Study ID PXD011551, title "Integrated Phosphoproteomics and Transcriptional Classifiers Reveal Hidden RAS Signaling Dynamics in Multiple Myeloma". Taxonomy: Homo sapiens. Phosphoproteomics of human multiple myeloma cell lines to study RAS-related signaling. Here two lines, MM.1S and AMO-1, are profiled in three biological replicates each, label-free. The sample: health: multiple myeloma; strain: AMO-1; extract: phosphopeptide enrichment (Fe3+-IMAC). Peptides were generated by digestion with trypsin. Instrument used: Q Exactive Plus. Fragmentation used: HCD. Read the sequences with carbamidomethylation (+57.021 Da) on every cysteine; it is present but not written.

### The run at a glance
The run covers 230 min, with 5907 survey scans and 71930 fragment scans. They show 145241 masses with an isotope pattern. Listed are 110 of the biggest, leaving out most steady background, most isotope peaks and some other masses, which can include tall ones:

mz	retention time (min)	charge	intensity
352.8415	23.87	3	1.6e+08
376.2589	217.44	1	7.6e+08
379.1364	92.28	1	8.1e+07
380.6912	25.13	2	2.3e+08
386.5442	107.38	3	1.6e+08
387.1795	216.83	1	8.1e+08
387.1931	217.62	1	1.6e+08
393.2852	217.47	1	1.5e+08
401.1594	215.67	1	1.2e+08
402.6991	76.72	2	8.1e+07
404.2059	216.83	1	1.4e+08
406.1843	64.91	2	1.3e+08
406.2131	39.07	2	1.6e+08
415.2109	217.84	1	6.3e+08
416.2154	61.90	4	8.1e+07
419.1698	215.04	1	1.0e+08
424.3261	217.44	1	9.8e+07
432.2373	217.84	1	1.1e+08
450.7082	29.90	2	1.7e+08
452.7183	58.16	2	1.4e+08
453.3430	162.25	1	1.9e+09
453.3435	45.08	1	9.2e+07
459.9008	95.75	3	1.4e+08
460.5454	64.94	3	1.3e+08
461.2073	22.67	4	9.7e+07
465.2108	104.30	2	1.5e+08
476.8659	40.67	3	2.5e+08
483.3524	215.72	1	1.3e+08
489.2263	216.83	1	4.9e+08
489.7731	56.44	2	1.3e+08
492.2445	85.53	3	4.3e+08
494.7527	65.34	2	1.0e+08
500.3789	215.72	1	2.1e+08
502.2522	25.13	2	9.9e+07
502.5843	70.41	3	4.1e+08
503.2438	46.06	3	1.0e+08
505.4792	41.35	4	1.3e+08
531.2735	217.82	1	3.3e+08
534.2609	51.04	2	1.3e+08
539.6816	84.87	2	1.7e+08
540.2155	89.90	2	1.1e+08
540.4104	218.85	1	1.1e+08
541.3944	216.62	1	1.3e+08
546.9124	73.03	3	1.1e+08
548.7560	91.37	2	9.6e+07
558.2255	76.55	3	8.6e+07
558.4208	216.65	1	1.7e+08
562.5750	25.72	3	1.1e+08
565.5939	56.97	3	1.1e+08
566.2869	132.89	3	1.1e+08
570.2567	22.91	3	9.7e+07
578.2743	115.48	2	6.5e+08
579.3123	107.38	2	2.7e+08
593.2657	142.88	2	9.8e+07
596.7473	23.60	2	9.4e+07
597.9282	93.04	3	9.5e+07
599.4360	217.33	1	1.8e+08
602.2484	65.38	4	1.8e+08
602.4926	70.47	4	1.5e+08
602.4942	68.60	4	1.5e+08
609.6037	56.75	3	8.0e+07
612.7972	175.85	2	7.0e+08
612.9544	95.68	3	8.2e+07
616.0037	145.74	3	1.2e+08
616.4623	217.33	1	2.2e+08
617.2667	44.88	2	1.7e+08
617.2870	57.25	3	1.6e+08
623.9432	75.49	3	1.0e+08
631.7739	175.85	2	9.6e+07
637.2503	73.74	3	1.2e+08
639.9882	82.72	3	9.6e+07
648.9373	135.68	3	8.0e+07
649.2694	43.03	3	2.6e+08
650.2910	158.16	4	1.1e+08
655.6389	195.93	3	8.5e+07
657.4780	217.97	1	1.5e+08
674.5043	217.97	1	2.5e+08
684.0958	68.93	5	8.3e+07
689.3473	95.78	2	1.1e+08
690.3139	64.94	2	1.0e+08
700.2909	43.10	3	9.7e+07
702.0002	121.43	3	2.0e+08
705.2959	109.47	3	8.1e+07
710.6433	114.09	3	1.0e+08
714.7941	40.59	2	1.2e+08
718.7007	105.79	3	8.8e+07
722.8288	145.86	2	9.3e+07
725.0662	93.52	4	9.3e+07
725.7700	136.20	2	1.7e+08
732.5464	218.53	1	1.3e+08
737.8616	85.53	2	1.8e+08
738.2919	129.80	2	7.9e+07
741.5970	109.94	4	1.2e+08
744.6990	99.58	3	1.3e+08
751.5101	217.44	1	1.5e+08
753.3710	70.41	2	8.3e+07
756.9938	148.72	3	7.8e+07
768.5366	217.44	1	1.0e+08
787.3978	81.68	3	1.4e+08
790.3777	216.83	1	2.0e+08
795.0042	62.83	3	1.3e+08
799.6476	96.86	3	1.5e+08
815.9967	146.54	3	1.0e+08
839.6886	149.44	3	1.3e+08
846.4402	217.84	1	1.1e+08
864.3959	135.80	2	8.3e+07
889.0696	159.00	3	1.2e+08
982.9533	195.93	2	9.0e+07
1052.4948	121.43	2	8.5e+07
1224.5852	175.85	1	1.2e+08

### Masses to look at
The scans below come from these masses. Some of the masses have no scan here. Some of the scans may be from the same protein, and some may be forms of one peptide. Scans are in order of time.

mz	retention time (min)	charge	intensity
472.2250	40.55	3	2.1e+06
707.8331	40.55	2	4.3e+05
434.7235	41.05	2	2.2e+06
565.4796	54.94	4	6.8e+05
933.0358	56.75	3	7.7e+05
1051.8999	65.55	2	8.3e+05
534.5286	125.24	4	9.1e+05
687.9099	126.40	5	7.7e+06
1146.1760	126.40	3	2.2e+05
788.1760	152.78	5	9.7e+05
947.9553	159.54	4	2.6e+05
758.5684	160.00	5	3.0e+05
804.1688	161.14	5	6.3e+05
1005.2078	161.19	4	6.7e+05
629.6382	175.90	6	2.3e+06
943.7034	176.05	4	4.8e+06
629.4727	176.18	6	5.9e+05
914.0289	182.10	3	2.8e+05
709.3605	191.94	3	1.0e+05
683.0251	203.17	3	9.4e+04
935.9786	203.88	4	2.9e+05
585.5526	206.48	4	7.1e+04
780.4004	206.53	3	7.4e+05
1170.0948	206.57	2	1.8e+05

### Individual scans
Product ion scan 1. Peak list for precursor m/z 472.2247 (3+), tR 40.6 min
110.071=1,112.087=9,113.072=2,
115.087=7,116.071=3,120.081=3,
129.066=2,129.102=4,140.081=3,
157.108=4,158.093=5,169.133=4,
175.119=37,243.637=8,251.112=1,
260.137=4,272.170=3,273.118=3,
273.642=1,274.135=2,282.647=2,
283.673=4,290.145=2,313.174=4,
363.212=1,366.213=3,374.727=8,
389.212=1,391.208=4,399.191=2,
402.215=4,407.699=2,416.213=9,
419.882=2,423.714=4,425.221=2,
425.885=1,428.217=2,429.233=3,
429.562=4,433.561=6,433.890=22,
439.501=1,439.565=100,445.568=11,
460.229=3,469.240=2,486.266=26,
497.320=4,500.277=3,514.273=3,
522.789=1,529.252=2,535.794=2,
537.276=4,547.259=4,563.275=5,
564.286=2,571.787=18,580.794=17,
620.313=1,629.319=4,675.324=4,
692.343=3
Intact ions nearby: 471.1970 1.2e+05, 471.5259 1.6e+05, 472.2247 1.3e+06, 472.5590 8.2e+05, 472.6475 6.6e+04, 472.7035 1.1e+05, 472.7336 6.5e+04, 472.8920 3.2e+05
Identified fragments: y1 +R at 175.12; y2 +D at 290.15; y3 +V at 389.21; y4 +P at 486.27; y4(2+) at 243.64; y7(2+) +SQR at 429.23; b3 +RSF at 391.21; y1-H2O at 157.11; y1-NH3 at 158.09; y2-NH3 at 273.12; y4-NH3 at 469.24; y5-NH3(2+) at 313.17; y9-H3PO4(2+) at 537.28; y10-H3PO4(2+) at 580.79; b4-H3PO4 at 460.23; b5-H3PO4 at 547.26; b5-H3PO4(2+) at 274.14; b6-H3PO4 at 675.32; b7-H3PO4(2+) at 416.21; b9-H3PO4(2+) at 514.27; b10-H3PO4(2+) at 571.79; a3 at 363.21; precursor-H3PO4(3+) at 439.57; immonium R-NH3 at 112.09; immonium F at 120.08
Interpretation: RSFS[Phospho]SQRPVDR
Confidence: good
Other possibilities: RSFSS[Phospho]QRPVDR (speculative)
Source protein: Protein PRRC2C (PRRC2C, Q9Y520)

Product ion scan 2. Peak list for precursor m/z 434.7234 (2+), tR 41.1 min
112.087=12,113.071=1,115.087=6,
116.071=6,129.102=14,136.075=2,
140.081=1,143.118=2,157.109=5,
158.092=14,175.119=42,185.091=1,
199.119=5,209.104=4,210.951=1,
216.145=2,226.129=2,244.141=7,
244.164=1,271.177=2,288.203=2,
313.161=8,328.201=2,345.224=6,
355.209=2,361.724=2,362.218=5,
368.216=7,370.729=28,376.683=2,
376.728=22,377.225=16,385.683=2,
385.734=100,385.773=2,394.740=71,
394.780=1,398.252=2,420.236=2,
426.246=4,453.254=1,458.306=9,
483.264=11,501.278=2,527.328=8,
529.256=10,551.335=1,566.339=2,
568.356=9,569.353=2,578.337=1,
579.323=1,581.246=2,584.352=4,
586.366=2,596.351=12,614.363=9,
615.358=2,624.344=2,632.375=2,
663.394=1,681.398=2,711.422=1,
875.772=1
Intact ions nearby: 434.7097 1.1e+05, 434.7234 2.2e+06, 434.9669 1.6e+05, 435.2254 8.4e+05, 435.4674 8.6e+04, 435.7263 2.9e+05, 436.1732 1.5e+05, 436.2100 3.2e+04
Identified fragments: y1 +R at 175.12; y2 +L at 288.20; y3 +G at 345.22; y4 +I at 458.31; y5(2+) +S[Phospho] at 313.16; b2 +RS at 244.14; b5 +S[Phospho]IG at 581.25; y1-H2O at 157.11; y1-NH3 at 158.09; y2-NH3 at 271.18; y3-NH3 at 328.20; y5-H3PO4 at 527.33; y6-H3PO4 at 614.36; b2-H2O at 226.13; b4-H3PO4 at 426.25; b5-H3PO4 at 483.26; b6-H3PO4 at 596.35; a2 at 216.15; precursor-H3PO4(2+) at 385.73; immonium R-NH3 at 112.09
Interpretation: RSS[Phospho]IGLR
Confidence: tentative
Other possibilities: RS[Phospho]SIGLR (tentative)
Source protein: Cell division cycle-associated 7-like protein (CDCA7L, Q96GN5)

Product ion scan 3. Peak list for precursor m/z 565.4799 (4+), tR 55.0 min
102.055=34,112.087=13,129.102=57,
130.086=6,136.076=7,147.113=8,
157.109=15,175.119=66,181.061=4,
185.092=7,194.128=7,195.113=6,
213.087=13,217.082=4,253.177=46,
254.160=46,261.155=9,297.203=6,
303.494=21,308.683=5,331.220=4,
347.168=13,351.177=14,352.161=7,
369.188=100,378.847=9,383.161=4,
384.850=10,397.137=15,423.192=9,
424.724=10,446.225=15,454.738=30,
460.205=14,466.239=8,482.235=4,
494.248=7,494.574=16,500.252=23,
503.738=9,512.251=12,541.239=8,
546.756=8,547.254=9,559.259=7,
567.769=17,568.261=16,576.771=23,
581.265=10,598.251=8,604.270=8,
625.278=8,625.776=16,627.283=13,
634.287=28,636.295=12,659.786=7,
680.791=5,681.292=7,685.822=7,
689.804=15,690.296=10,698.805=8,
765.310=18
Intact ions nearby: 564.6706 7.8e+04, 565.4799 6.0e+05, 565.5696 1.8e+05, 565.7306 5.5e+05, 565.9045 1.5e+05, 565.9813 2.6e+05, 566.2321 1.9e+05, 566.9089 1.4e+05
Identified fragments: y1 +R at 175.12; y2 +R at 331.22; y4(2+) +RE at 308.68; y6(2+) +YE at 454.74; y6(3+) at 303.49; y7(2+) +D at 512.25; y8(2+) +E at 576.77; y8(3+) at 384.85; y9(2+) +D at 634.29; y9(3+) at 423.19; y10(2+) +E at 698.81; b2 +RP at 254.16; b3 +D at 369.19; b4 +P at 466.24; b5 +D at 581.27; y1-H2O at 157.11; y6-NH3(2+) at 446.23; y7-NH3(2+) at 503.74; y8-H2O(2+) at 567.77; y8-NH3(2+) at 568.26; y9-H2O(2+) at 625.28; y9-NH3(2+) at 625.78; y10-H2O(2+) at 689.80; y10-NH3(2+) at 690.30; b3-H2O at 351.18; b3-NH3 at 352.16; b7-H3PO4 at 765.31; b7-H3PO4(2+) at 383.16; PD-CO internal at 185.09; PD internal at 213.09; immonium E at 102.06; immonium R-NH3 at 112.09; immonium Y at 136.08
Interpretation: RPDPDS[Phospho]DEDEDYERERR
Confidence: firm
Source protein: Splicing factor 45 (RBM17, Q96I25)

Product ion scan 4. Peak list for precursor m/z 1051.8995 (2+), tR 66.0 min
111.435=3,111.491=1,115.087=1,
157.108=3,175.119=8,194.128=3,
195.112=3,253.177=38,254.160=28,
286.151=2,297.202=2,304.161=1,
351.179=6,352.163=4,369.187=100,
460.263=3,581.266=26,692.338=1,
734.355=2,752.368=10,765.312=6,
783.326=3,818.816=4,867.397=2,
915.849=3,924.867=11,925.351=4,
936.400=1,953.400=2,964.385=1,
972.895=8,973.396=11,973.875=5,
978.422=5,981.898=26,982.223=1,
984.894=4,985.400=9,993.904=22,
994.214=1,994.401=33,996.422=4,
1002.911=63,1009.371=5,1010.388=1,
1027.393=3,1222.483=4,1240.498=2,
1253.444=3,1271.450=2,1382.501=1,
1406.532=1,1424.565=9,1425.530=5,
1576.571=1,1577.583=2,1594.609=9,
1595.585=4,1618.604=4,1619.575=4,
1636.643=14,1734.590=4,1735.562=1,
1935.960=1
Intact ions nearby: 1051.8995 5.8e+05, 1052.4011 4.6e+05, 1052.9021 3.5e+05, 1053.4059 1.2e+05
Compared with scan 3, the neutral mass is about 156.11 Da lighter. Shared peaks include scan 3's b2, b3, b5 and y1.
Identified fragments: y1 +R at 175.12; y2 +E at 304.16; y3 +R at 460.26; y5 +YE at 752.37; y6 +D at 867.40; y9 +EDE at 1240.50; b2 +RP at 254.16; b3 +D at 369.19; b5 +PD at 581.27; y1-H2O at 157.11; y2-H2O at 286.15; y5-H2O at 734.36; y7-H2O at 978.42; y9-H2O at 1222.48; y11-H3PO4 at 1424.57; y13-H3PO4 at 1636.64; y13-H3PO4(2+) at 818.82; y15-H3PO4(2+) at 924.87; b3-H2O at 351.18; b3-NH3 at 352.16; b7-H3PO4 at 765.31; b11-H3PO4 at 1253.44; b15-H3PO4(2+) at 915.85; precursor-H3PO4(2+) at 1002.91
Interpretation: RPDPDS[Phospho]DEDEDYERER
Confidence: firm
Source protein: Splicing factor 45 (RBM17, Q96I25)

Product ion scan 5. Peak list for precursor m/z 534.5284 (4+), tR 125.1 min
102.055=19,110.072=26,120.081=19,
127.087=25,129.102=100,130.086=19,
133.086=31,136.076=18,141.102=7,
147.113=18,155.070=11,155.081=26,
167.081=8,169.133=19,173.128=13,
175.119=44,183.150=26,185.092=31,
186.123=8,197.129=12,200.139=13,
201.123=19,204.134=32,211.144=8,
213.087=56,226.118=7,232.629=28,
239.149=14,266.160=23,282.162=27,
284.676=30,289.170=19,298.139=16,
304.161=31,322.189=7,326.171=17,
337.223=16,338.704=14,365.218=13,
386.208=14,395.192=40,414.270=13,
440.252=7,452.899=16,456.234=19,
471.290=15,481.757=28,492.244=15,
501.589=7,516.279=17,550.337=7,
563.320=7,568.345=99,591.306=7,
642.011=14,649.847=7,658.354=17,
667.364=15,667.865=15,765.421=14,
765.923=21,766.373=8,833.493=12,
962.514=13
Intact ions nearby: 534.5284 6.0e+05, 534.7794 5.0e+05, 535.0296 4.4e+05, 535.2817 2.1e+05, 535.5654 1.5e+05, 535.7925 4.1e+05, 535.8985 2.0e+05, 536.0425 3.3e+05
Identified fragments: y1 +K at 147.11; y2 +G at 204.13; y4 +PI at 414.27; y5 +G at 471.29; y6 +P at 568.35; y6(2+) at 284.68; y8 +HK at 833.49; y12(2+) at 667.36; y14(2+) +PV at 765.42; b2 +LP at 211.14; b3 +D at 326.17; y1-H2O at 129.10; y1-NH3 at 130.09; y2-H2O at 186.12; y12-H2O(2+) at 658.35; y18-H3PO4(2+) at 962.51; a2 at 183.15; PGPI internal at 365.22; immonium E at 102.06; immonium H at 110.07; y12(2+) M+1 at 667.87; y14(2+) M+1 at 765.92
Interpretation: LPDLS[Phospho]PVENKEHKPGPIGK
Confidence: firm
Source protein: Protein PRRC2C (PRRC2C, Q9Y520)

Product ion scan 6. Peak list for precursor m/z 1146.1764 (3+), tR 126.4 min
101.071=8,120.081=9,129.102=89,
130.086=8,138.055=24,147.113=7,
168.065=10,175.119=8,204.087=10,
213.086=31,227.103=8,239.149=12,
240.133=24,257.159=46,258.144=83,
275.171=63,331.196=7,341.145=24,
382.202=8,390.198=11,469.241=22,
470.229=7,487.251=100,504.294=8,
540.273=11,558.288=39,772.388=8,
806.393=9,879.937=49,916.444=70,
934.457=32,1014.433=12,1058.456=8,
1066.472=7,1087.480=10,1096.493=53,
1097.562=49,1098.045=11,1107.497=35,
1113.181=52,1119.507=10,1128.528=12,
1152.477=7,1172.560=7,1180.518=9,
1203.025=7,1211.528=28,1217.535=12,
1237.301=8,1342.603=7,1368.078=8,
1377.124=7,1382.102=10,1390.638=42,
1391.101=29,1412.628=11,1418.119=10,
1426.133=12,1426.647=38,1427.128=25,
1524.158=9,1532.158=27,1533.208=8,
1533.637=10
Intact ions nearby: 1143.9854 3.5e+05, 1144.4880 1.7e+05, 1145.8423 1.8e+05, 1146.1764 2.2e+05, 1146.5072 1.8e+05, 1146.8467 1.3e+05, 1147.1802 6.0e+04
Identified fragments: y1 +K at 147.11; y2 +Q at 275.17; y3 +D at 390.20; y4 +P at 487.25; y5 +A at 558.29; b4 at 504.29; b8 at 1014.43; y1-H2O at 129.10; y1-NH3 at 130.09; y2-H2O at 257.16; y2-NH3 at 258.14; y4-H2O at 469.24; y4-NH3 at 470.23; y5-H2O at 540.27; y21-NH3(2+) at 1203.03; b8-H3PO4 at 916.44; b15-H3PO4(2+) at 879.94; b21-H3PO4(2+) at 1172.56; b24-H3PO4(2+) at 1390.64; precursor-H3PO4(3+) at 1113.18; PD internal at 213.09; PDQ internal at 341.15; immonium Q at 101.07; immonium F at 120.08
Interpretation: FLSRS[Phospho]VEDVRPHHTDANNQSACFEAPDQK with an M+1 precursor
Confidence: tentative
Other possibilities: FLS[Phospho]RSVEDVRPHHTDANNQSACFEAPDQK with an M+1 precursor (speculative); FLS[Phospho]RSVEDVRPHHTDANN[Deamidated]QSACFEAPDQK (speculative); FLS[Phospho]RSVEDVRPHHTDAN[Deamidated]NQSACFEAPDQK (speculative)
Source protein: Protein PRRC2C (PRRC2C, Q9Y520)

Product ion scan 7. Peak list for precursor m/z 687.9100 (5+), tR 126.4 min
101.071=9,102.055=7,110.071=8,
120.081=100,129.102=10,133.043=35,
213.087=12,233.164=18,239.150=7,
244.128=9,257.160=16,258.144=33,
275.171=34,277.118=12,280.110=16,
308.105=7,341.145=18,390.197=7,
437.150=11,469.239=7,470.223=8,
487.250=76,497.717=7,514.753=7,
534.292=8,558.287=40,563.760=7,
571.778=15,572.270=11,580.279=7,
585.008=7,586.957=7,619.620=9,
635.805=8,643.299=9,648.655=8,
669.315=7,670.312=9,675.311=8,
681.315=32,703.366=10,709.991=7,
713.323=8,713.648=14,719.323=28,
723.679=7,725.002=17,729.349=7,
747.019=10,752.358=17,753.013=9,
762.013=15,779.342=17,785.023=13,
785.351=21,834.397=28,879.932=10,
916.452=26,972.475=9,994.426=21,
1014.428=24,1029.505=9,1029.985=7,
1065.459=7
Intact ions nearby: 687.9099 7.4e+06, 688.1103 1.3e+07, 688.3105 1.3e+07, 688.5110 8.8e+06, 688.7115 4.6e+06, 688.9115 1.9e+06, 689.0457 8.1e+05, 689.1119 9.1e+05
Identified fragments: y2 +QK at 275.17; y3 +D at 390.20; y4 +P at 487.25; y4(2+) at 244.13; y5 +A at 558.29; y7 +FE at 834.40; y8 +C at 994.43; y8(2+) at 497.72; y9 +A at 1065.46; b8 at 1014.43; b12(2+) at 752.36; b15(3+) +HTD at 619.62; b16(3+) +A at 643.30; b17(3+) +N at 681.32; b18(3+) +N at 719.32; b19(3+) +Q at 762.01; y1-H2O at 129.10; y2-H2O at 257.16; y2-NH3 at 258.14; y4-H2O at 469.24; y4-NH3 at 470.22; y6-H2O at 669.32; b8-H3PO4 at 916.45; b11-NH3(2+) at 675.31; b12-H3PO4(2+) at 703.37; b15-H3PO4(2+) at 879.93; b17-H3PO4(2+) at 972.48; b18-H3PO4(2+) at 1029.51; a2 at 233.16; PD internal at 213.09; FE internal at 277.12; CF-CO internal at 280.11; CF internal at 308.11; PDQ internal at 341.15; CFE internal at 437.15; immonium Q at 101.07; immonium E at 102.06; immonium H at 110.07; immonium F at 120.08; immonium C(cam) at 133.04
Interpretation: FLS[Phospho]RSVEDVRPHHTDANNQSACFEAPDQK
Confidence: tentative
Other possibilities: FLSRS[Phospho]VEDVRPHHTDANNQSACFEAPDQK (tentative)
Source protein: Protein PRRC2C (PRRC2C, Q9Y520)

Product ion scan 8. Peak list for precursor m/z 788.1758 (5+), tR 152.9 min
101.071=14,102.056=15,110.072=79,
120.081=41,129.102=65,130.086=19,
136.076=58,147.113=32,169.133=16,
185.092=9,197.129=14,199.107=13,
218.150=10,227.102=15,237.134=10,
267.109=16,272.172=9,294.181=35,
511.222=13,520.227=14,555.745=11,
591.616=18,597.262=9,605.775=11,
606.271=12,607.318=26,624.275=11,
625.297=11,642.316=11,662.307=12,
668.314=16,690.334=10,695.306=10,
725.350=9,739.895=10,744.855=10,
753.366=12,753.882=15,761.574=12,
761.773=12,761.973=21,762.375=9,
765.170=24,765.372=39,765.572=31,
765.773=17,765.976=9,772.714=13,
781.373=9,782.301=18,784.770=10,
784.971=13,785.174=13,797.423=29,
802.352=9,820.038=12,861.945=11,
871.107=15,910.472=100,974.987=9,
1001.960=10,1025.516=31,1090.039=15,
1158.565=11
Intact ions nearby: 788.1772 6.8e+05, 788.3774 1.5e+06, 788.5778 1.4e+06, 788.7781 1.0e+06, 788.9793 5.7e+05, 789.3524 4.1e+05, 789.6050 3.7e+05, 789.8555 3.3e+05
Identified fragments: y1 +K at 147.11; y2 +F at 294.18; y15(2+) at 797.42; y16(2+) +E at 861.95; y17(2+) +P at 910.47; y17(3+) at 607.32; y18(2+) +E at 974.99; y19(2+) +T at 1025.52; y20(2+) +E at 1090.04; y21(2+) +H at 1158.57; y21(3+) at 772.71; y24(3+) +PVV at 871.11; y1-H2O at 129.10; y1-NH3 at 130.09; b14-H3PO4(2+) at 762.38; b14-H2O(2+) at 802.35; a1 at 101.07; precursor-NH3(5+) at 784.77; PV-CO internal at 169.13; PV internal at 197.13; EP-CO internal at 199.11; EP internal at 227.10; VH internal at 237.13; HE internal at 267.11; immonium E at 102.06; immonium H at 110.07; immonium F at 120.08; immonium Y at 136.08; precursor-NH3(5+) M+1 at 784.97; precursor-NH3(5+) M+2 at 785.17
Interpretation: QDSNRSEKEAT[Phospho]PVVHETEPESGSQPRPAVLSGYFK
Confidence: tentative
Other possibilities: QDSNRS[Phospho]EKEATPVVHETEPESGSQPRPAVLSGYFK (speculative); QDS[Phospho]NRSEKEATPVVHETEPESGSQPRPAVLSGYFK (speculative)
Source protein: Protein PRRC2C (PRRC2C, Q9Y520)

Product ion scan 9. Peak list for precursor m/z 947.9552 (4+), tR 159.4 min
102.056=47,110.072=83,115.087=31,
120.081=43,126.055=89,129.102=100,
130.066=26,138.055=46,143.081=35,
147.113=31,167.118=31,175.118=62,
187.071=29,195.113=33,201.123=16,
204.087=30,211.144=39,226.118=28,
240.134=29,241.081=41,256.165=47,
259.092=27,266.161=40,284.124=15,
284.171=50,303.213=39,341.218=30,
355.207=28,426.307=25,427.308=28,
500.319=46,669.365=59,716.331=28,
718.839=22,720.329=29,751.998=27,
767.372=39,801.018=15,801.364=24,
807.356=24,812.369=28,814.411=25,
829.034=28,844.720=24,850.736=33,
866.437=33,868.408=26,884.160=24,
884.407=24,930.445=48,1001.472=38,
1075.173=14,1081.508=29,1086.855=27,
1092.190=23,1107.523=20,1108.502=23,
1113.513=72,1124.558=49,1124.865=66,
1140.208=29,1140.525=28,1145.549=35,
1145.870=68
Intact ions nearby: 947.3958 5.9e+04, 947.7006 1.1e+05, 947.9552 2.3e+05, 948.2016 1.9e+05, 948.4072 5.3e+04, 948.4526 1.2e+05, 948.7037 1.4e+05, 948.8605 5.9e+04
Identified fragments: y1 +K at 147.11; y2 +H at 284.17; y3 +A at 355.21; y7 at 669.37; y9 +NM[Oxidation] at 930.45; y10 +A at 1001.47; y30(3+) at 1113.51; y31(3+) +P at 1145.87; b2 +AA at 143.08; b3 +I at 256.17; y1-H2O at 129.10; y2-H2O at 266.16; a2 at 115.09; immonium E at 102.06; immonium H at 110.07; immonium F at 120.08
Interpretation: AAIPPPVYEEQDRPRS[Phospho]PTGPSNSFLANM[Oxidation]GGTVAHK with an M+1 precursor
Confidence: tentative
Other possibilities: AAIPPPVYEEQDRPRSPTGPS[Phospho]NSFLANM[Oxidation]GGTVAHK with an M+1 precursor (speculative); AAIPPPVYEEQDRPRSPT[Phospho]GPSNSFLANM[Oxidation]GGTVAHK with an M+1 precursor (speculative); AAIPPPVYEEQDRPRSPTGPSNS[Phospho]FLANM[Oxidation]GGTVAHK with an M+1 precursor (speculative)
Source protein: Splicing factor 45 (RBM17, Q96I25)

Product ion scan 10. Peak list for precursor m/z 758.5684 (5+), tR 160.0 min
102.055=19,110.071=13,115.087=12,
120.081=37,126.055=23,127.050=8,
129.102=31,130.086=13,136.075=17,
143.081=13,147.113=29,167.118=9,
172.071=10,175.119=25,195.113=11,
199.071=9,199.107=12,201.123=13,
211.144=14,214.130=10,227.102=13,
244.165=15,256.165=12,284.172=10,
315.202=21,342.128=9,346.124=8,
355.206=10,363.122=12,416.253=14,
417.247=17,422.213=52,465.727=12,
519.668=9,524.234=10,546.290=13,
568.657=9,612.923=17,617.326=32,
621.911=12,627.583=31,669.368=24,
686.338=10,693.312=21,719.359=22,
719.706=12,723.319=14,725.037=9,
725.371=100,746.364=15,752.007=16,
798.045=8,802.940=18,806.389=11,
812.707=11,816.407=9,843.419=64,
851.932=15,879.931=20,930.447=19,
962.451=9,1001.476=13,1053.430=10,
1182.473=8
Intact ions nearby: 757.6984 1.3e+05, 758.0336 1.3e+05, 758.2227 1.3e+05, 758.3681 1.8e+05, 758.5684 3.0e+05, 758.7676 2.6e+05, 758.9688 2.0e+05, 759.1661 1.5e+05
Identified fragments: y1 +K at 147.11; y2 +H at 284.17; y3 +A at 355.21; y7 at 669.37; y8 +M[Oxidation] at 816.41; y9 +N at 930.45; y9(2+) at 465.73; y10 +A at 1001.48; b2 +AA at 143.08; b3 +I at 256.17; y1-H2O at 129.10; y1-NH3 at 130.09; b15-NH3(2+) at 851.93; a2 at 115.09; immonium E at 102.06; immonium H at 110.07; immonium F at 120.08; immonium Y at 136.08
Interpretation: AAIPPPVYEEQDRPRS[Phospho]PTGPSNSFLANM[Oxidation]GGTVAHK with an M+1 precursor
Confidence: tentative
Other possibilities: AAIPPPVYEEQDRPRSPTGPS[Phospho]NSFLANM[Oxidation]GGTVAHK with an M+1 precursor (speculative); AAIPPPVYEEQDRPRSPTGPSNS[Phospho]FLANM[Oxidation]GGTVAHK with an M+1 precursor (speculative); AAIPPPVYEEQDRPRSPT[Phospho]GPSNSFLANM[Oxidation]GGTVAHK with an M+1 precursor (speculative)
Source protein: Splicing factor 45 (RBM17, Q96I25)

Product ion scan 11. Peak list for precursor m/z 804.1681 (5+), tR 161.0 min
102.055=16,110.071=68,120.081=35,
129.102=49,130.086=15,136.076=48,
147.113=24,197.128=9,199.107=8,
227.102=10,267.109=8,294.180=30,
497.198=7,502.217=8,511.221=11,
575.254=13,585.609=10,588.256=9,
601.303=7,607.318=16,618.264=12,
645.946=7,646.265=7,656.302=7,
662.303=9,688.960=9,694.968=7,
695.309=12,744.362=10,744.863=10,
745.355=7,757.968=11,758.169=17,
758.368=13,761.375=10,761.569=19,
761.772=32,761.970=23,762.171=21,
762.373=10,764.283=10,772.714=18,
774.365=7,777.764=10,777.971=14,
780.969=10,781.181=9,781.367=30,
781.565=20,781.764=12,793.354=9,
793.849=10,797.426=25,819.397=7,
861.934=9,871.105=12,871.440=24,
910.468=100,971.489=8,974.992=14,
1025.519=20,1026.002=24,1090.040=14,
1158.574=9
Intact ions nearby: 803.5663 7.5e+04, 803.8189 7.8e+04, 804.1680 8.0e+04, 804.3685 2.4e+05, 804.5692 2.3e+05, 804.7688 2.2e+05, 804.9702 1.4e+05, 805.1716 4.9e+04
Identified fragments: y1 +K at 147.11; y2 +F at 294.18; y5 +SGY at 601.30; y15(2+) at 797.43; y16(2+) +E at 861.93; y17(2+) +P at 910.47; y17(3+) at 607.32; y18(2+) +E at 974.99; y19(2+) +T at 1025.52; y20(2+) +E at 1090.04; y21(2+) +H at 1158.57; y21(3+) at 772.71; y24(3+) +PVV at 871.11; y1-H2O at 129.10; y1-NH3 at 130.09; PV internal at 197.13; EP-CO internal at 199.11; EP internal at 227.10; HE internal at 267.11; HETE internal at 497.20; immonium E at 102.06; immonium H at 110.07; immonium F at 120.08; immonium Y at 136.08; y24(3+) M+1 at 871.44
Interpretation: QDSNRS[Phospho]EKEAT[Phospho]PVVHETEPESGSQPRPAVLSGYFK
Confidence: tentative
Other possibilities: QDS[Phospho]NRSEKEAT[Phospho]PVVHETEPESGSQPRPAVLSGYFK (speculative); QDS[Phospho]NRS[Phospho]EKEATPVVHETEPESGSQPRPAVLSGYFK (speculative)
Source protein: Protein PRRC2C (PRRC2C, Q9Y520)

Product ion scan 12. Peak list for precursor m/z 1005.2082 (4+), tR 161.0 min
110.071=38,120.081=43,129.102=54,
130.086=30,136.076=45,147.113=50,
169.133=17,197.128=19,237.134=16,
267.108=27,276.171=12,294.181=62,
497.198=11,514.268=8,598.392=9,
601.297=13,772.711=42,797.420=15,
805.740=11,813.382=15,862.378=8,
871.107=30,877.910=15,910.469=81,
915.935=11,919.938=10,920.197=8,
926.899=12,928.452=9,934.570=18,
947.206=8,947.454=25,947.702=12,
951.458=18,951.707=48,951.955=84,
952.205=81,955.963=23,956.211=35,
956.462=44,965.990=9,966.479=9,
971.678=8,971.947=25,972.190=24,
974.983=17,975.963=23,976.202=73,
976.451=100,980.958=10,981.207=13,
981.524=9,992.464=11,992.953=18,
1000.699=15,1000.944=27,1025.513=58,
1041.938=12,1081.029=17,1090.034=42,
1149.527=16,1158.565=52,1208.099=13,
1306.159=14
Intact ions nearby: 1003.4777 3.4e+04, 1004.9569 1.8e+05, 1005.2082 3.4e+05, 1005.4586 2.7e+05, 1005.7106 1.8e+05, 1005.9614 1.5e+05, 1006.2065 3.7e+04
Identified fragments: y1 +K at 147.11; y2 +F at 294.18; y4 +GY at 514.27; y5 +S at 601.30; y15(2+) at 797.42; y17(2+) +PE at 910.47; y18(2+) +E at 974.98; y19(2+) +T at 1025.51; y20(2+) +E at 1090.03; y21(2+) +H at 1158.57; y21(3+) at 772.71; y22(2+) +V at 1208.10; y22(3+) at 805.74; y24(2+) +PV at 1306.16; y24(3+) at 871.11; y1-H2O at 129.10; y1-NH3 at 130.09; y2-H2O at 276.17; y18-H2O(2+) at 965.99; y18-NH3(2+) at 966.48; y20-H2O(2+) at 1081.03; precursor-NH3(4+) at 1000.70; PV-CO internal at 169.13; PV internal at 197.13; VH internal at 237.13; HE internal at 267.11; HETE internal at 497.20; immonium H at 110.07; immonium F at 120.08; immonium Y at 136.08; precursor-NH3(4+) M+1 at 1000.94
Interpretation: QDSNRS[Phospho]EKEAT[Phospho]PVVHETEPESGSQPRPAVLSGYFK with an M+1 precursor
Confidence: speculative
Other possibilities: QDS[Phospho]NRSEKEAT[Phospho]PVVHETEPESGSQPRPAVLSGYFK with an M+1 precursor (speculative); QDS[Phospho]NRS[Phospho]EKEATPVVHETEPESGSQPRPAVLSGYFK with an M+1 precursor (speculative)
Source protein: Protein PRRC2C (PRRC2C, Q9Y520)

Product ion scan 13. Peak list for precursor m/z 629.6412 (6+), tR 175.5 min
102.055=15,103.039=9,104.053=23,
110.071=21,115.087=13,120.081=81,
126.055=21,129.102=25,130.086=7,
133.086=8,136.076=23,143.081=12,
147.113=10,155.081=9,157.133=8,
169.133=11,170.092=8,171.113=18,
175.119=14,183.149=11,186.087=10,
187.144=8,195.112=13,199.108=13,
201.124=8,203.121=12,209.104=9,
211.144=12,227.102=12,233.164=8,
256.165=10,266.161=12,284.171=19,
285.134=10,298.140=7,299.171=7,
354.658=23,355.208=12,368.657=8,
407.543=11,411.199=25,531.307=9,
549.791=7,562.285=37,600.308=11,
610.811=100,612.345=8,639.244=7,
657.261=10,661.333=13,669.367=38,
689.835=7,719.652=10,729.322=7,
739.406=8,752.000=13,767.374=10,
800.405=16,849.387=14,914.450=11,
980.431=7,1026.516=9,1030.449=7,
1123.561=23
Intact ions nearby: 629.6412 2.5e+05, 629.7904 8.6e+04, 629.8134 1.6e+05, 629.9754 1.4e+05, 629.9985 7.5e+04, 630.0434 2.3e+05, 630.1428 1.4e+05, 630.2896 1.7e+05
Identified fragments: y1 +K at 147.11; y2 +H at 284.17; y3 +A at 355.21; y6 +GTV at 612.35; y7 +G at 669.37; y8 +M at 800.41; y9 +N at 914.45; y11(2+) +LA at 549.79; y15(2+) at 767.37; b2 +AA at 143.08; b3 +I at 256.17; y1-H2O at 129.10; y1-NH3 at 130.09; y2-H2O at 266.16; a2 at 115.09; LAN internal at 299.17; immonium E at 102.06; immonium M at 104.05; immonium H at 110.07; immonium F at 120.08; immonium Y at 136.08
Interpretation: AAIPPPVYEEQDRPRS[Phospho]PTGPSNSFLANMGGTVAHK with an M+1 precursor
Confidence: tentative
Other possibilities: AAIPPPVYEEQDRPRSPTGPSNS[Phospho]FLANMGGTVAHK with an M+1 precursor (speculative); AAIPPPVYEEQDRPRSPT[Phospho]GPSNSFLANMGGTVAHK with an M+1 precursor (speculative)
Source protein: Splicing factor 45 (RBM17, Q96I25), if the peptide is right

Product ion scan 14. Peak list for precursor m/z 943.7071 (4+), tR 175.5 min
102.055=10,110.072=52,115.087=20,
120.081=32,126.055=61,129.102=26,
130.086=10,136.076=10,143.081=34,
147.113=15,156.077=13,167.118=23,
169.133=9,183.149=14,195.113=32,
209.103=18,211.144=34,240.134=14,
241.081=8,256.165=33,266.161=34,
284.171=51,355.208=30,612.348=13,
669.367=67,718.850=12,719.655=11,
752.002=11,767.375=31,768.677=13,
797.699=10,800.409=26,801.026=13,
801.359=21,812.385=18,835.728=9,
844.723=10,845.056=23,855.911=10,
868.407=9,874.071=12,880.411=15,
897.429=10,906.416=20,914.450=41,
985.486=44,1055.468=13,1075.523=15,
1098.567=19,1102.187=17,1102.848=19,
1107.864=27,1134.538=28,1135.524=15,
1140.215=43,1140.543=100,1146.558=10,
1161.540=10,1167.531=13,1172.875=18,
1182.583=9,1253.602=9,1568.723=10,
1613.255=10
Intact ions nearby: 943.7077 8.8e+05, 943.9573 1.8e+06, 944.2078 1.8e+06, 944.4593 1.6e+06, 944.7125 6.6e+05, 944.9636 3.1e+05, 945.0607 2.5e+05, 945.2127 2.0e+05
Identified fragments: y1 +K at 147.11; y2 +H at 284.17; y3 +A at 355.21; y6 +GTV at 612.35; y7 +G at 669.37; y8 +M at 800.41; y9 +N at 914.45; y10 +A at 985.49; y11 +L at 1098.57; y15(2+) at 767.38; y29(2+) at 1613.26; y32(3+) +PPP at 1172.88; b2 +AA at 143.08; b3 +I at 256.17; y1-H2O at 129.10; y1-NH3 at 130.09; y2-H2O at 266.16; y9-NH3 at 897.43; a2 at 115.09; PP-CO internal at 167.12; IP-CO internal at 183.15; PP internal at 195.11; AH internal at 209.10; IP internal at 211.14; immonium E at 102.06; immonium H at 110.07; immonium F at 120.08; immonium Y at 136.08
Interpretation: AAIPPPVYEEQDRPRS[Phospho]PTGPSNSFLANMGGTVAHK
Confidence: fair
Other possibilities: AAIPPPVYEEQDRPRSPT[Phospho]GPSNSFLANMGGTVAHK (speculative)
Source protein: Splicing factor 45 (RBM17, Q96I25), if the peptide is right

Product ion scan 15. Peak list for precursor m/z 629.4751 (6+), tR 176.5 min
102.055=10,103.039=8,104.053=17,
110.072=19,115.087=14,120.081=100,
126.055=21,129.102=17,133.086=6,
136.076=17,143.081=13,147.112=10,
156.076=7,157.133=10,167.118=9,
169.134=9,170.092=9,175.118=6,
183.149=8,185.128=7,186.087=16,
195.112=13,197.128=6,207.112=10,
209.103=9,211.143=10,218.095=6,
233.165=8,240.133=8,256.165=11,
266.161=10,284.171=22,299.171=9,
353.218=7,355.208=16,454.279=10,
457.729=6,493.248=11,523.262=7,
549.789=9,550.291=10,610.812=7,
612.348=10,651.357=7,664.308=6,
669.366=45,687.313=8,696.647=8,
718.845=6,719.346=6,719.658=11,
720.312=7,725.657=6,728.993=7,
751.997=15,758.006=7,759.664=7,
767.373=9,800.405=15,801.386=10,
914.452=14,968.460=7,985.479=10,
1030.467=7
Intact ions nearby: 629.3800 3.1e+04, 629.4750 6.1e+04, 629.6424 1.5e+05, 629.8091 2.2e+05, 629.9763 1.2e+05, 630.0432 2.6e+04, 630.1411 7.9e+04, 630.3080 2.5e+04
Identified fragments: y1 +K at 147.11; y2 +H at 284.17; y3 +A at 355.21; y4 +V at 454.28; y6 +GT at 612.35; y7 +G at 669.37; y8 +M at 800.41; y9 +N at 914.45; y9(2+) at 457.73; y10 +A at 985.48; y10(2+) at 493.25; y11(2+) +L at 549.79; y15(2+) at 767.37; b2 +AA at 143.08; b3 +I at 256.17; b4 +P at 353.22; y1-H2O at 129.10; y2-H2O at 266.16; y7-H2O at 651.36; y10-NH3 at 968.46; a2 at 115.09; AI-CO internal at 157.13; PP-CO internal at 167.12; PV-CO internal at 169.13; IP-CO internal at 183.15; AI internal at 185.13; AN internal at 186.09; PP internal at 195.11; PV internal at 197.13; AH internal at 209.10; IP internal at 211.14; LAN internal at 299.17; immonium E at 102.06; immonium M at 104.05; immonium H at 110.07; immonium F at 120.08; immonium Y at 136.08; y11(2+) M+1 at 550.29
Interpretation: AAIPPPVYEEQDRPRS[Phospho]PTGPSNSFLANMGGTVAHK
Confidence: fair
Other possibilities: AAIPPPVYEEQDRPRSPT[Phospho]GPSNSFLANMGGTVAHK (speculative); AAIPPPVYEEQDRPRSPTGPS[Phospho]NSFLANMGGTVAHK (speculative); AAIPPPVYEEQDRPRSPTGPSNS[Phospho]FLANMGGTVAHK (speculative)
Source protein: Splicing factor 45 (RBM17, Q96I25)

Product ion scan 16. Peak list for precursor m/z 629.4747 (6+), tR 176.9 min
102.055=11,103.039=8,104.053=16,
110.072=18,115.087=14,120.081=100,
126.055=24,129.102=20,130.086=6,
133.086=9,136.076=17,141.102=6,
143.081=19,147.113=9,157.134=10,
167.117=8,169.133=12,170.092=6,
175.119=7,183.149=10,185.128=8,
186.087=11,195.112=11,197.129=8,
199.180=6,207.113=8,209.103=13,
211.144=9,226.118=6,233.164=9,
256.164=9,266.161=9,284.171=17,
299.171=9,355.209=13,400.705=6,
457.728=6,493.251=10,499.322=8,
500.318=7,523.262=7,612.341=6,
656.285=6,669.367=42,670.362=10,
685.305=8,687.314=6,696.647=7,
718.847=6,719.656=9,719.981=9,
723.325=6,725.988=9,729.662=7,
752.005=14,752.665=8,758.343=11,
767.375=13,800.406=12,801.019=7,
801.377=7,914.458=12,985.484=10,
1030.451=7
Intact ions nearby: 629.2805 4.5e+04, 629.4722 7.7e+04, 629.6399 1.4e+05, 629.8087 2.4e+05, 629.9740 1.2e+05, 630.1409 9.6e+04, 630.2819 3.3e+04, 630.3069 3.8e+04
Identified fragments: y1 +K at 147.11; y2 +H at 284.17; y3 +A at 355.21; y6 +GTV at 612.34; y7 +G at 669.37; y8 +M at 800.41; y8(2+) at 400.71; y9 +N at 914.46; y9(2+) at 457.73; y10 +A at 985.48; y10(2+) at 493.25; y15(2+) at 767.38; b2 +AA at 143.08; b3 +I at 256.16; y1-H2O at 129.10; y1-NH3 at 130.09; y2-H2O at 266.16; a2 at 115.09; AI-CO internal at 157.13; PP-CO internal at 167.12; PV-CO internal at 169.13; IP-CO internal at 183.15; AI internal at 185.13; AN internal at 186.09; PP internal at 195.11; PV internal at 197.13; AH internal at 209.10; IP internal at 211.14; LAN internal at 299.17; immonium E at 102.06; immonium M at 104.05; immonium H at 110.07; immonium F at 120.08; immonium Y at 136.08
Interpretation: AAIPPPVYEEQDRPRS[Phospho]PTGPSNSFLANMGGTVAHK
Confidence: fair
Other possibilities: AAIPPPVYEEQDRPRSPT[Phospho]GPSNSFLANMGGTVAHK (speculative)
Source protein: Splicing factor 45 (RBM17, Q96I25), if the peptide is right

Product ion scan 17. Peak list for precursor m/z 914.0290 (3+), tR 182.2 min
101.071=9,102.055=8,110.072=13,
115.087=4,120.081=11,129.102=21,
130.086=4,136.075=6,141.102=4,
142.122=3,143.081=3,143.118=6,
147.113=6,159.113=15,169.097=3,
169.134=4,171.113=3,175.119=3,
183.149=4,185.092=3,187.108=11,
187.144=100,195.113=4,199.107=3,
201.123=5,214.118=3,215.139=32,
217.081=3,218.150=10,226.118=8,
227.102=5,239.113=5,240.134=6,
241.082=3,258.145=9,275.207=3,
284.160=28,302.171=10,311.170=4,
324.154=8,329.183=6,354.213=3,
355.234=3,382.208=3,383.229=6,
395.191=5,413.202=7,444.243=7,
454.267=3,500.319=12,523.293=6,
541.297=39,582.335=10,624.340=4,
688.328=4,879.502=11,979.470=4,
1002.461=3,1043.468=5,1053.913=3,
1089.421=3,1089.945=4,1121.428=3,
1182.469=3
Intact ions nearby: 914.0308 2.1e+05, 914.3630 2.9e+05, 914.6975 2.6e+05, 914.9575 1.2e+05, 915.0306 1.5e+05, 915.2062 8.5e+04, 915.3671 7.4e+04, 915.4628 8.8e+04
Identified fragments: no ion series assigned
Interpretation: unidentified

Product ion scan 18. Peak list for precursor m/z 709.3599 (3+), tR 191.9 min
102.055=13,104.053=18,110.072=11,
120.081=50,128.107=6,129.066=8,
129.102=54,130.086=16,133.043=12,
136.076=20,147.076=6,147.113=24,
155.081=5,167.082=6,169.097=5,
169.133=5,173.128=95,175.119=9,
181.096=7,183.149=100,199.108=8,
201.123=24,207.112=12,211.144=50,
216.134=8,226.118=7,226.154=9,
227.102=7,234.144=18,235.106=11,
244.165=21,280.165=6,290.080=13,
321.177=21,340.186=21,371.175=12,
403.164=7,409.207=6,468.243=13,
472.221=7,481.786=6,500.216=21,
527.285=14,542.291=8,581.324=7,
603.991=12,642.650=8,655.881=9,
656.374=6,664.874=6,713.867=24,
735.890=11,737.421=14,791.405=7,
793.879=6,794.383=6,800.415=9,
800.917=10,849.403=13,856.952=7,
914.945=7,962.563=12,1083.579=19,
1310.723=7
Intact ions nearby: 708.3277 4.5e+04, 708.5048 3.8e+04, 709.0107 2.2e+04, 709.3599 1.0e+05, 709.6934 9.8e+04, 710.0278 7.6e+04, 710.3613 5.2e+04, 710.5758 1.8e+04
Identified fragments: y1 +K at 147.11; y2 +S at 234.14; y3 +S at 321.18; y4 +F at 468.24; y5 +L at 581.32; y7 +GV at 737.42; y9 +PK at 962.56; y9(2+) at 481.79; y13(2+) at 713.87; y14(2+) +C at 793.88; y16(2+) +LE at 914.95; y17(3+) +P at 642.65; b2 +SI at 201.12; y1-H2O at 129.10; y1-NH3 at 130.09; y2-H2O at 216.13; y13-H3PO4(2+) at 664.87; y15-H2O(2+) at 849.40; b3-H2O at 280.17; a2 at 173.13; PLE internal at 340.19; CPL internal at 371.18; LEC internal at 403.16; PLEC internal at 500.22; immonium E at 102.06; immonium F at 120.08; immonium C(cam) at 133.04; y14(2+) M+1 at 794.38
Interpretation: SIPLECPLSS[Phospho]PKGVLFSSK
Confidence: fair
Other possibilities: SIPLECPLS[Phospho]SPKGVLFSSK (speculative)
Source protein: A-kinase anchor protein 1, mitochondrial (AKAP1, Q92667)

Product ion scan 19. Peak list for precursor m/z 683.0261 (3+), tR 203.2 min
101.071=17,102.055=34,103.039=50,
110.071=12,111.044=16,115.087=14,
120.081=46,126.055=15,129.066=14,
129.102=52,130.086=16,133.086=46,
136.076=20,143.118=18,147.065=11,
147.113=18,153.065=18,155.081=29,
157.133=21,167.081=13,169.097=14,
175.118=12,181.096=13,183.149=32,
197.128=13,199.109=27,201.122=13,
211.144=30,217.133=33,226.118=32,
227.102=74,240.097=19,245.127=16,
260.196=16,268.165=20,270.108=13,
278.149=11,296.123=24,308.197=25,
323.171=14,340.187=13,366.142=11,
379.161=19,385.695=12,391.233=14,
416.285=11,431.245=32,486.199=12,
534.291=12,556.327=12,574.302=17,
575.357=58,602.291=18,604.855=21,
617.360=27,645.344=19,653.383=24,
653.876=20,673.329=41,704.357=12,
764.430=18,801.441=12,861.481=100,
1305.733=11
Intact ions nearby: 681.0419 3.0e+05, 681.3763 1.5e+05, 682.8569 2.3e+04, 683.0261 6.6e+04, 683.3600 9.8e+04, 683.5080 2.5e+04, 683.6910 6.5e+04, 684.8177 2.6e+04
Identified fragments: y1 +K at 147.11; y2 +L at 260.20; y4 +GV at 416.29; y6 +SN at 617.36; y7 +F at 764.43; y8 +P at 861.48; y8(2+) at 431.25; b3 +AIT[Phospho] at 366.14; b6 +PPL at 673.33; y1-H2O at 129.10; y1-NH3 at 130.09; b3-H3PO4 at 268.17; b6-H3PO4 at 575.36; b8-H3PO4 at 801.44; a2 at 157.13; PPL internal at 308.20; LPE internal at 340.19; PPLPE internal at 534.29; PFSNGV internal at 602.29; immonium E at 102.06; immonium F at 120.08
Interpretation: AIT[Phospho]PPLPESTVPFSNGVLK
Confidence: firm
Source protein: A-kinase anchor protein 1, mitochondrial (AKAP1, Q92667)

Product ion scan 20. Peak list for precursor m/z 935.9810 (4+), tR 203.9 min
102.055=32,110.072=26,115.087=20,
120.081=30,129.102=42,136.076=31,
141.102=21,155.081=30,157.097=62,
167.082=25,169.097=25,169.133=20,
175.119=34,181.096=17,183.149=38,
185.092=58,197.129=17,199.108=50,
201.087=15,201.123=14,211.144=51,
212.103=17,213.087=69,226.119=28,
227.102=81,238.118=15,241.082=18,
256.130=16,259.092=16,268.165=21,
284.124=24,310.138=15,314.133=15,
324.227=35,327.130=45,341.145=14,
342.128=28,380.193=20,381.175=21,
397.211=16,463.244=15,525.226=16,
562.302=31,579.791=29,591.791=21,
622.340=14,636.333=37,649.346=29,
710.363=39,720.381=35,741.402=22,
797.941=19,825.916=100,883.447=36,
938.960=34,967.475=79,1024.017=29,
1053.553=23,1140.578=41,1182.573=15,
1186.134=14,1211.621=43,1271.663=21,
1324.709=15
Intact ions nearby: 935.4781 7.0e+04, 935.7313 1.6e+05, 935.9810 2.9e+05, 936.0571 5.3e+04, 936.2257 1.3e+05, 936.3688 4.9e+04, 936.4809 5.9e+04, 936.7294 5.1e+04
Identified fragments: y1 +R at 175.12; y3 +CK at 463.24; y5 +SV at 649.35; y6 +A at 720.38; y7 +Y at 883.45; y9 +GL at 1053.55; y10 +S at 1140.58; y11 +A at 1211.62; y12 +L at 1324.71; y15(2+) +PND at 825.92; y17(2+) +PE at 938.96; y18(2+) +G at 967.48; y19(2+) +L at 1024.02; b3(2+) +KMH at 199.11; b6 +LAE at 710.36; b11-H3PO4(2+) at 579.79; b12-H3PO4 at 1271.66; b12-H3PO4(2+) at 636.33; b14-H3PO4(2+) at 741.40; b15-H3PO4(2+) at 797.94; PG internal at 155.08; LP-CO internal at 183.15; AE internal at 201.09; LP internal at 211.14; PN internal at 212.10; PQ internal at 226.12; EP internal at 227.10; LGP internal at 268.17; EPG internal at 284.12; LPL internal at 324.23; PND internal at 327.13; EPN internal at 341.15; PGPQ internal at 380.19; EPGP internal at 381.18; LGPE internal at 397.21; immonium E at 102.06; immonium H at 110.07; immonium Y at 136.08
Interpretation: KMHLAEPGPQS[Phospho]LPLLLGPEPNDLASGLYASVCKR with an M+2 precursor
Confidence: firm
Source protein: Docking protein 3 (DOK3, Q7L591)

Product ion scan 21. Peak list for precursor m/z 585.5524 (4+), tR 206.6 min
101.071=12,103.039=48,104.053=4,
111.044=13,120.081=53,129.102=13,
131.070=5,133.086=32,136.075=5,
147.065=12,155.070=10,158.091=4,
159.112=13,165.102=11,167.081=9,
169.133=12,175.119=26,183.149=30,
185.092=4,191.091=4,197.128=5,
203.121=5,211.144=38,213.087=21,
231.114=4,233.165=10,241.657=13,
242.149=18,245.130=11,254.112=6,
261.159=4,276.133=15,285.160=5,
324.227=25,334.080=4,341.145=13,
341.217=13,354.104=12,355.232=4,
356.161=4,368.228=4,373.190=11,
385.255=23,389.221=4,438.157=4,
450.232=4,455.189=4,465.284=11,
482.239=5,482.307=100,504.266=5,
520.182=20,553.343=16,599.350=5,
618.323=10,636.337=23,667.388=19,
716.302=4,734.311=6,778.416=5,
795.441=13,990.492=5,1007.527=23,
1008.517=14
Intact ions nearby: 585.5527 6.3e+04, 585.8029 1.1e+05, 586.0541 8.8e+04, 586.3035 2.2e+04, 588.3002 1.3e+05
Identified fragments: y1 +R at 175.12; y3 +PI at 385.26; y4 +P at 482.31; y4(2+) at 241.66; y5 +A at 553.34; y6 +N at 667.39; y7 +Q at 795.44; y9 +PD at 1007.53; y9(2+) at 504.27; b3 +SVS[Phospho] at 354.10; b7 at 734.31; y1-NH3 at 158.09; y3-NH3 at 368.23; y4-NH3 at 465.28; y7-NH3 at 778.42; y9-NH3 at 990.49; b5-H2O at 520.18; b7-H3PO4 at 636.34; b7-H2O at 716.30; a2 at 159.11; PS-H2O internal at 167.08; PV-CO internal at 169.13; PL-CO internal at 183.15; PS internal at 185.09; PV internal at 197.13; PL internal at 211.14; PD internal at 213.09; LF-CO internal at 233.17; LF internal at 261.16; FQ internal at 276.13; PLL internal at 324.23; QPD internal at 341.15; PDQN internal at 455.19; PLLFQ internal at 599.35; immonium Q at 101.07; immonium F at 120.08
Interpretation: SVS[Phospho]PSPVPLLFQPDQNAPPIR
Confidence: tentative
Other possibilities: S[Phospho]VSPSPVPLLFQPDQNAPPIR (speculative); SVSPS[Phospho]PVPLLFQPDQNAPPIR (speculative)
Source protein: a variant or close relative of Kinesin-like protein KIF23 (KIF23, Q02241)

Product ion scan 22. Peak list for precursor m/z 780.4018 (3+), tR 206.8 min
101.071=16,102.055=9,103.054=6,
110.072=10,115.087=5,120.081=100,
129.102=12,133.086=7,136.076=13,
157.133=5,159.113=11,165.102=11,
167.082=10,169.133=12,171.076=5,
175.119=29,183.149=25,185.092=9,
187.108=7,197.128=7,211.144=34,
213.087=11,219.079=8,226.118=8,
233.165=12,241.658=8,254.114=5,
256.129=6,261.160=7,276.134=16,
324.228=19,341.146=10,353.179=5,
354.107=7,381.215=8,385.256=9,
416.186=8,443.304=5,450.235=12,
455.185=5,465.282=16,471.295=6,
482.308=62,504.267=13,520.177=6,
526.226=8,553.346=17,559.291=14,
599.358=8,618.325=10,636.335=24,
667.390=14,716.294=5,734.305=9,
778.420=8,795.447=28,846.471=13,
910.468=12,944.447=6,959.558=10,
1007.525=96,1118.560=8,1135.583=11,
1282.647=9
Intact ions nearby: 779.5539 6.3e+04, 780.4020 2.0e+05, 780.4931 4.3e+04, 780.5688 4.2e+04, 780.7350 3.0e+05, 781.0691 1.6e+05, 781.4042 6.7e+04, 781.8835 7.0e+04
Identified fragments: y1 +R at 175.12; y3 +PI at 385.26; y4 +P at 482.31; y4(2+) at 241.66; y5 +A at 553.35; y6 +N at 667.39; y7 +Q at 795.45; y8 +D at 910.47; y9 +P at 1007.53; y9(2+) at 504.27; y10 +Q at 1135.58; y11 +F at 1282.65; b2 +SV at 187.11; b3 +S[Phospho] at 354.11; b7 at 734.31; b9 +PL at 944.45; y4-NH3 at 465.28; y7-NH3 at 778.42; y10-NH3 at 1118.56; y10-H2O(2+) at 559.29; b3-H3PO4 at 256.13; b4-H3PO4 at 353.18; b5-H2O at 520.18; b7-H3PO4 at 636.34; b9-H3PO4 at 846.47; b10-H3PO4 at 959.56; a2 at 159.11; PS-H2O internal at 167.08; PV-CO internal at 169.13; PL-CO internal at 183.15; PS internal at 185.09; PV internal at 197.13; PL internal at 211.14; PD internal at 213.09; QP internal at 226.12; LF-CO internal at 233.17; LF internal at 261.16; FQ internal at 276.13; PLL internal at 324.23; QPD internal at 341.15; PSPV internal at 381.22; PDQN internal at 455.19; PLLF internal at 471.30; PDQNA internal at 526.23; PLLFQ internal at 599.36; immonium Q at 101.07; immonium F at 120.08
Interpretation: SVS[Phospho]PSPVPLLFQPDQNAPPIR
Confidence: good
Source protein: a variant or close relative of Kinesin-like protein KIF23 (KIF23, Q02241)

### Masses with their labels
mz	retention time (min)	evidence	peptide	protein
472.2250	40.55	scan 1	RSFS[Phospho]SQRPVDR (site uncertain)	PRRC2C
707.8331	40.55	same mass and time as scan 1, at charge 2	RSFS[Phospho]SQRPVDR (site uncertain)	PRRC2C
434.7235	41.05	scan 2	RSS[Phospho]IGLR (site uncertain)	CDCA7L
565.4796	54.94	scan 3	RPDPDS[Phospho]DEDEDYERERR	RBM17
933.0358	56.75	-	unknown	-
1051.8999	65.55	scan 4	RPDPDS[Phospho]DEDEDYERER	RBM17
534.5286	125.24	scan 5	LPDLS[Phospho]PVENKEHKPGPIGK	PRRC2C
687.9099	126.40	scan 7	FLS[Phospho]RSVEDVRPHHTDANNQSACFEAPDQK (site uncertain)	PRRC2C
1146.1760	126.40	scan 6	FLSRS[Phospho]VEDVRPHHTDANNQSACFEAPDQK with an M+1 precursor (modification uncertain)	PRRC2C
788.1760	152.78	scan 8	QDSNRSEKEAT[Phospho]PVVHETEPESGSQPRPAVLSGYFK (site uncertain)	PRRC2C
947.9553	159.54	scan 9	AAIPPPVYEEQDRPRS[Phospho]PTGPSNSFLANM[Oxidation]GGTVAHK with an M+1 precursor (site uncertain)	RBM17
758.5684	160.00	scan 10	AAIPPPVYEEQDRPRS[Phospho]PTGPSNSFLANM[Oxidation]GGTVAHK with an M+1 precursor (site uncertain)	RBM17
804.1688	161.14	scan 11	QDSNRS[Phospho]EKEAT[Phospho]PVVHETEPESGSQPRPAVLSGYFK (site uncertain)	PRRC2C
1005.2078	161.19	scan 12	QDSNRS[Phospho]EKEAT[Phospho]PVVHETEPESGSQPRPAVLSGYFK with an M+1 precursor (site uncertain)	PRRC2C
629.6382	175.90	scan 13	AAIPPPVYEEQDRPRS[Phospho]PTGPSNSFLANMGGTVAHK with an M+1 precursor (uncertain)	RBM17, if the peptide is right
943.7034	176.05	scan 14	AAIPPPVYEEQDRPRS[Phospho]PTGPSNSFLANMGGTVAHK (uncertain)	RBM17, if the peptide is right
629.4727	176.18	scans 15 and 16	AAIPPPVYEEQDRPRS[Phospho]PTGPSNSFLANMGGTVAHK (uncertain)	RBM17, if the peptide is right
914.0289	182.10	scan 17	unknown	-
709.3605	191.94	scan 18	SIPLECPLSS[Phospho]PKGVLFSSK (site uncertain)	AKAP1
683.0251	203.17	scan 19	AIT[Phospho]PPLPESTVPFSNGVLK	AKAP1
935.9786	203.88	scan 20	KMHLAEPGPQS[Phospho]LPLLLGPEPNDLASGLYASVCKR with an M+2 precursor	DOK3
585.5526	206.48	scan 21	SVS[Phospho]PSPVPLLFQPDQNAPPIR (site uncertain)	a variant or close relative of KIF23
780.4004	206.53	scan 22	SVS[Phospho]PSPVPLLFQPDQNAPPIR	a variant or close relative of KIF23
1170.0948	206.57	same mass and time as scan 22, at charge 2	SVS[Phospho]PSPVPLLFQPDQNAPPIR	a variant or close relative of KIF23

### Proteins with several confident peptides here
- Scans 1, 5, 6, 7, 8, 11 and 12: 4 peptides of Protein PRRC2C (PRRC2C, Q9Y520). These scans cover residues 631-665, 874-902, 1541-1551 and 2101-2119 of its 2896 residues.
- Scans 3, 4, 9, 10 and 15: 3 peptides of Splicing factor 45 (RBM17, Q96I25). These scans cover residues 150-166 and 207-241 of its 401 residues. Scans 13, 14 and 16 may belong here too.
- Scans 18 and 19: 2 peptides of A-kinase anchor protein 1, mitochondrial (AKAP1, Q92667). These scans cover residues 142-160 and 531-549 of its 903 residues.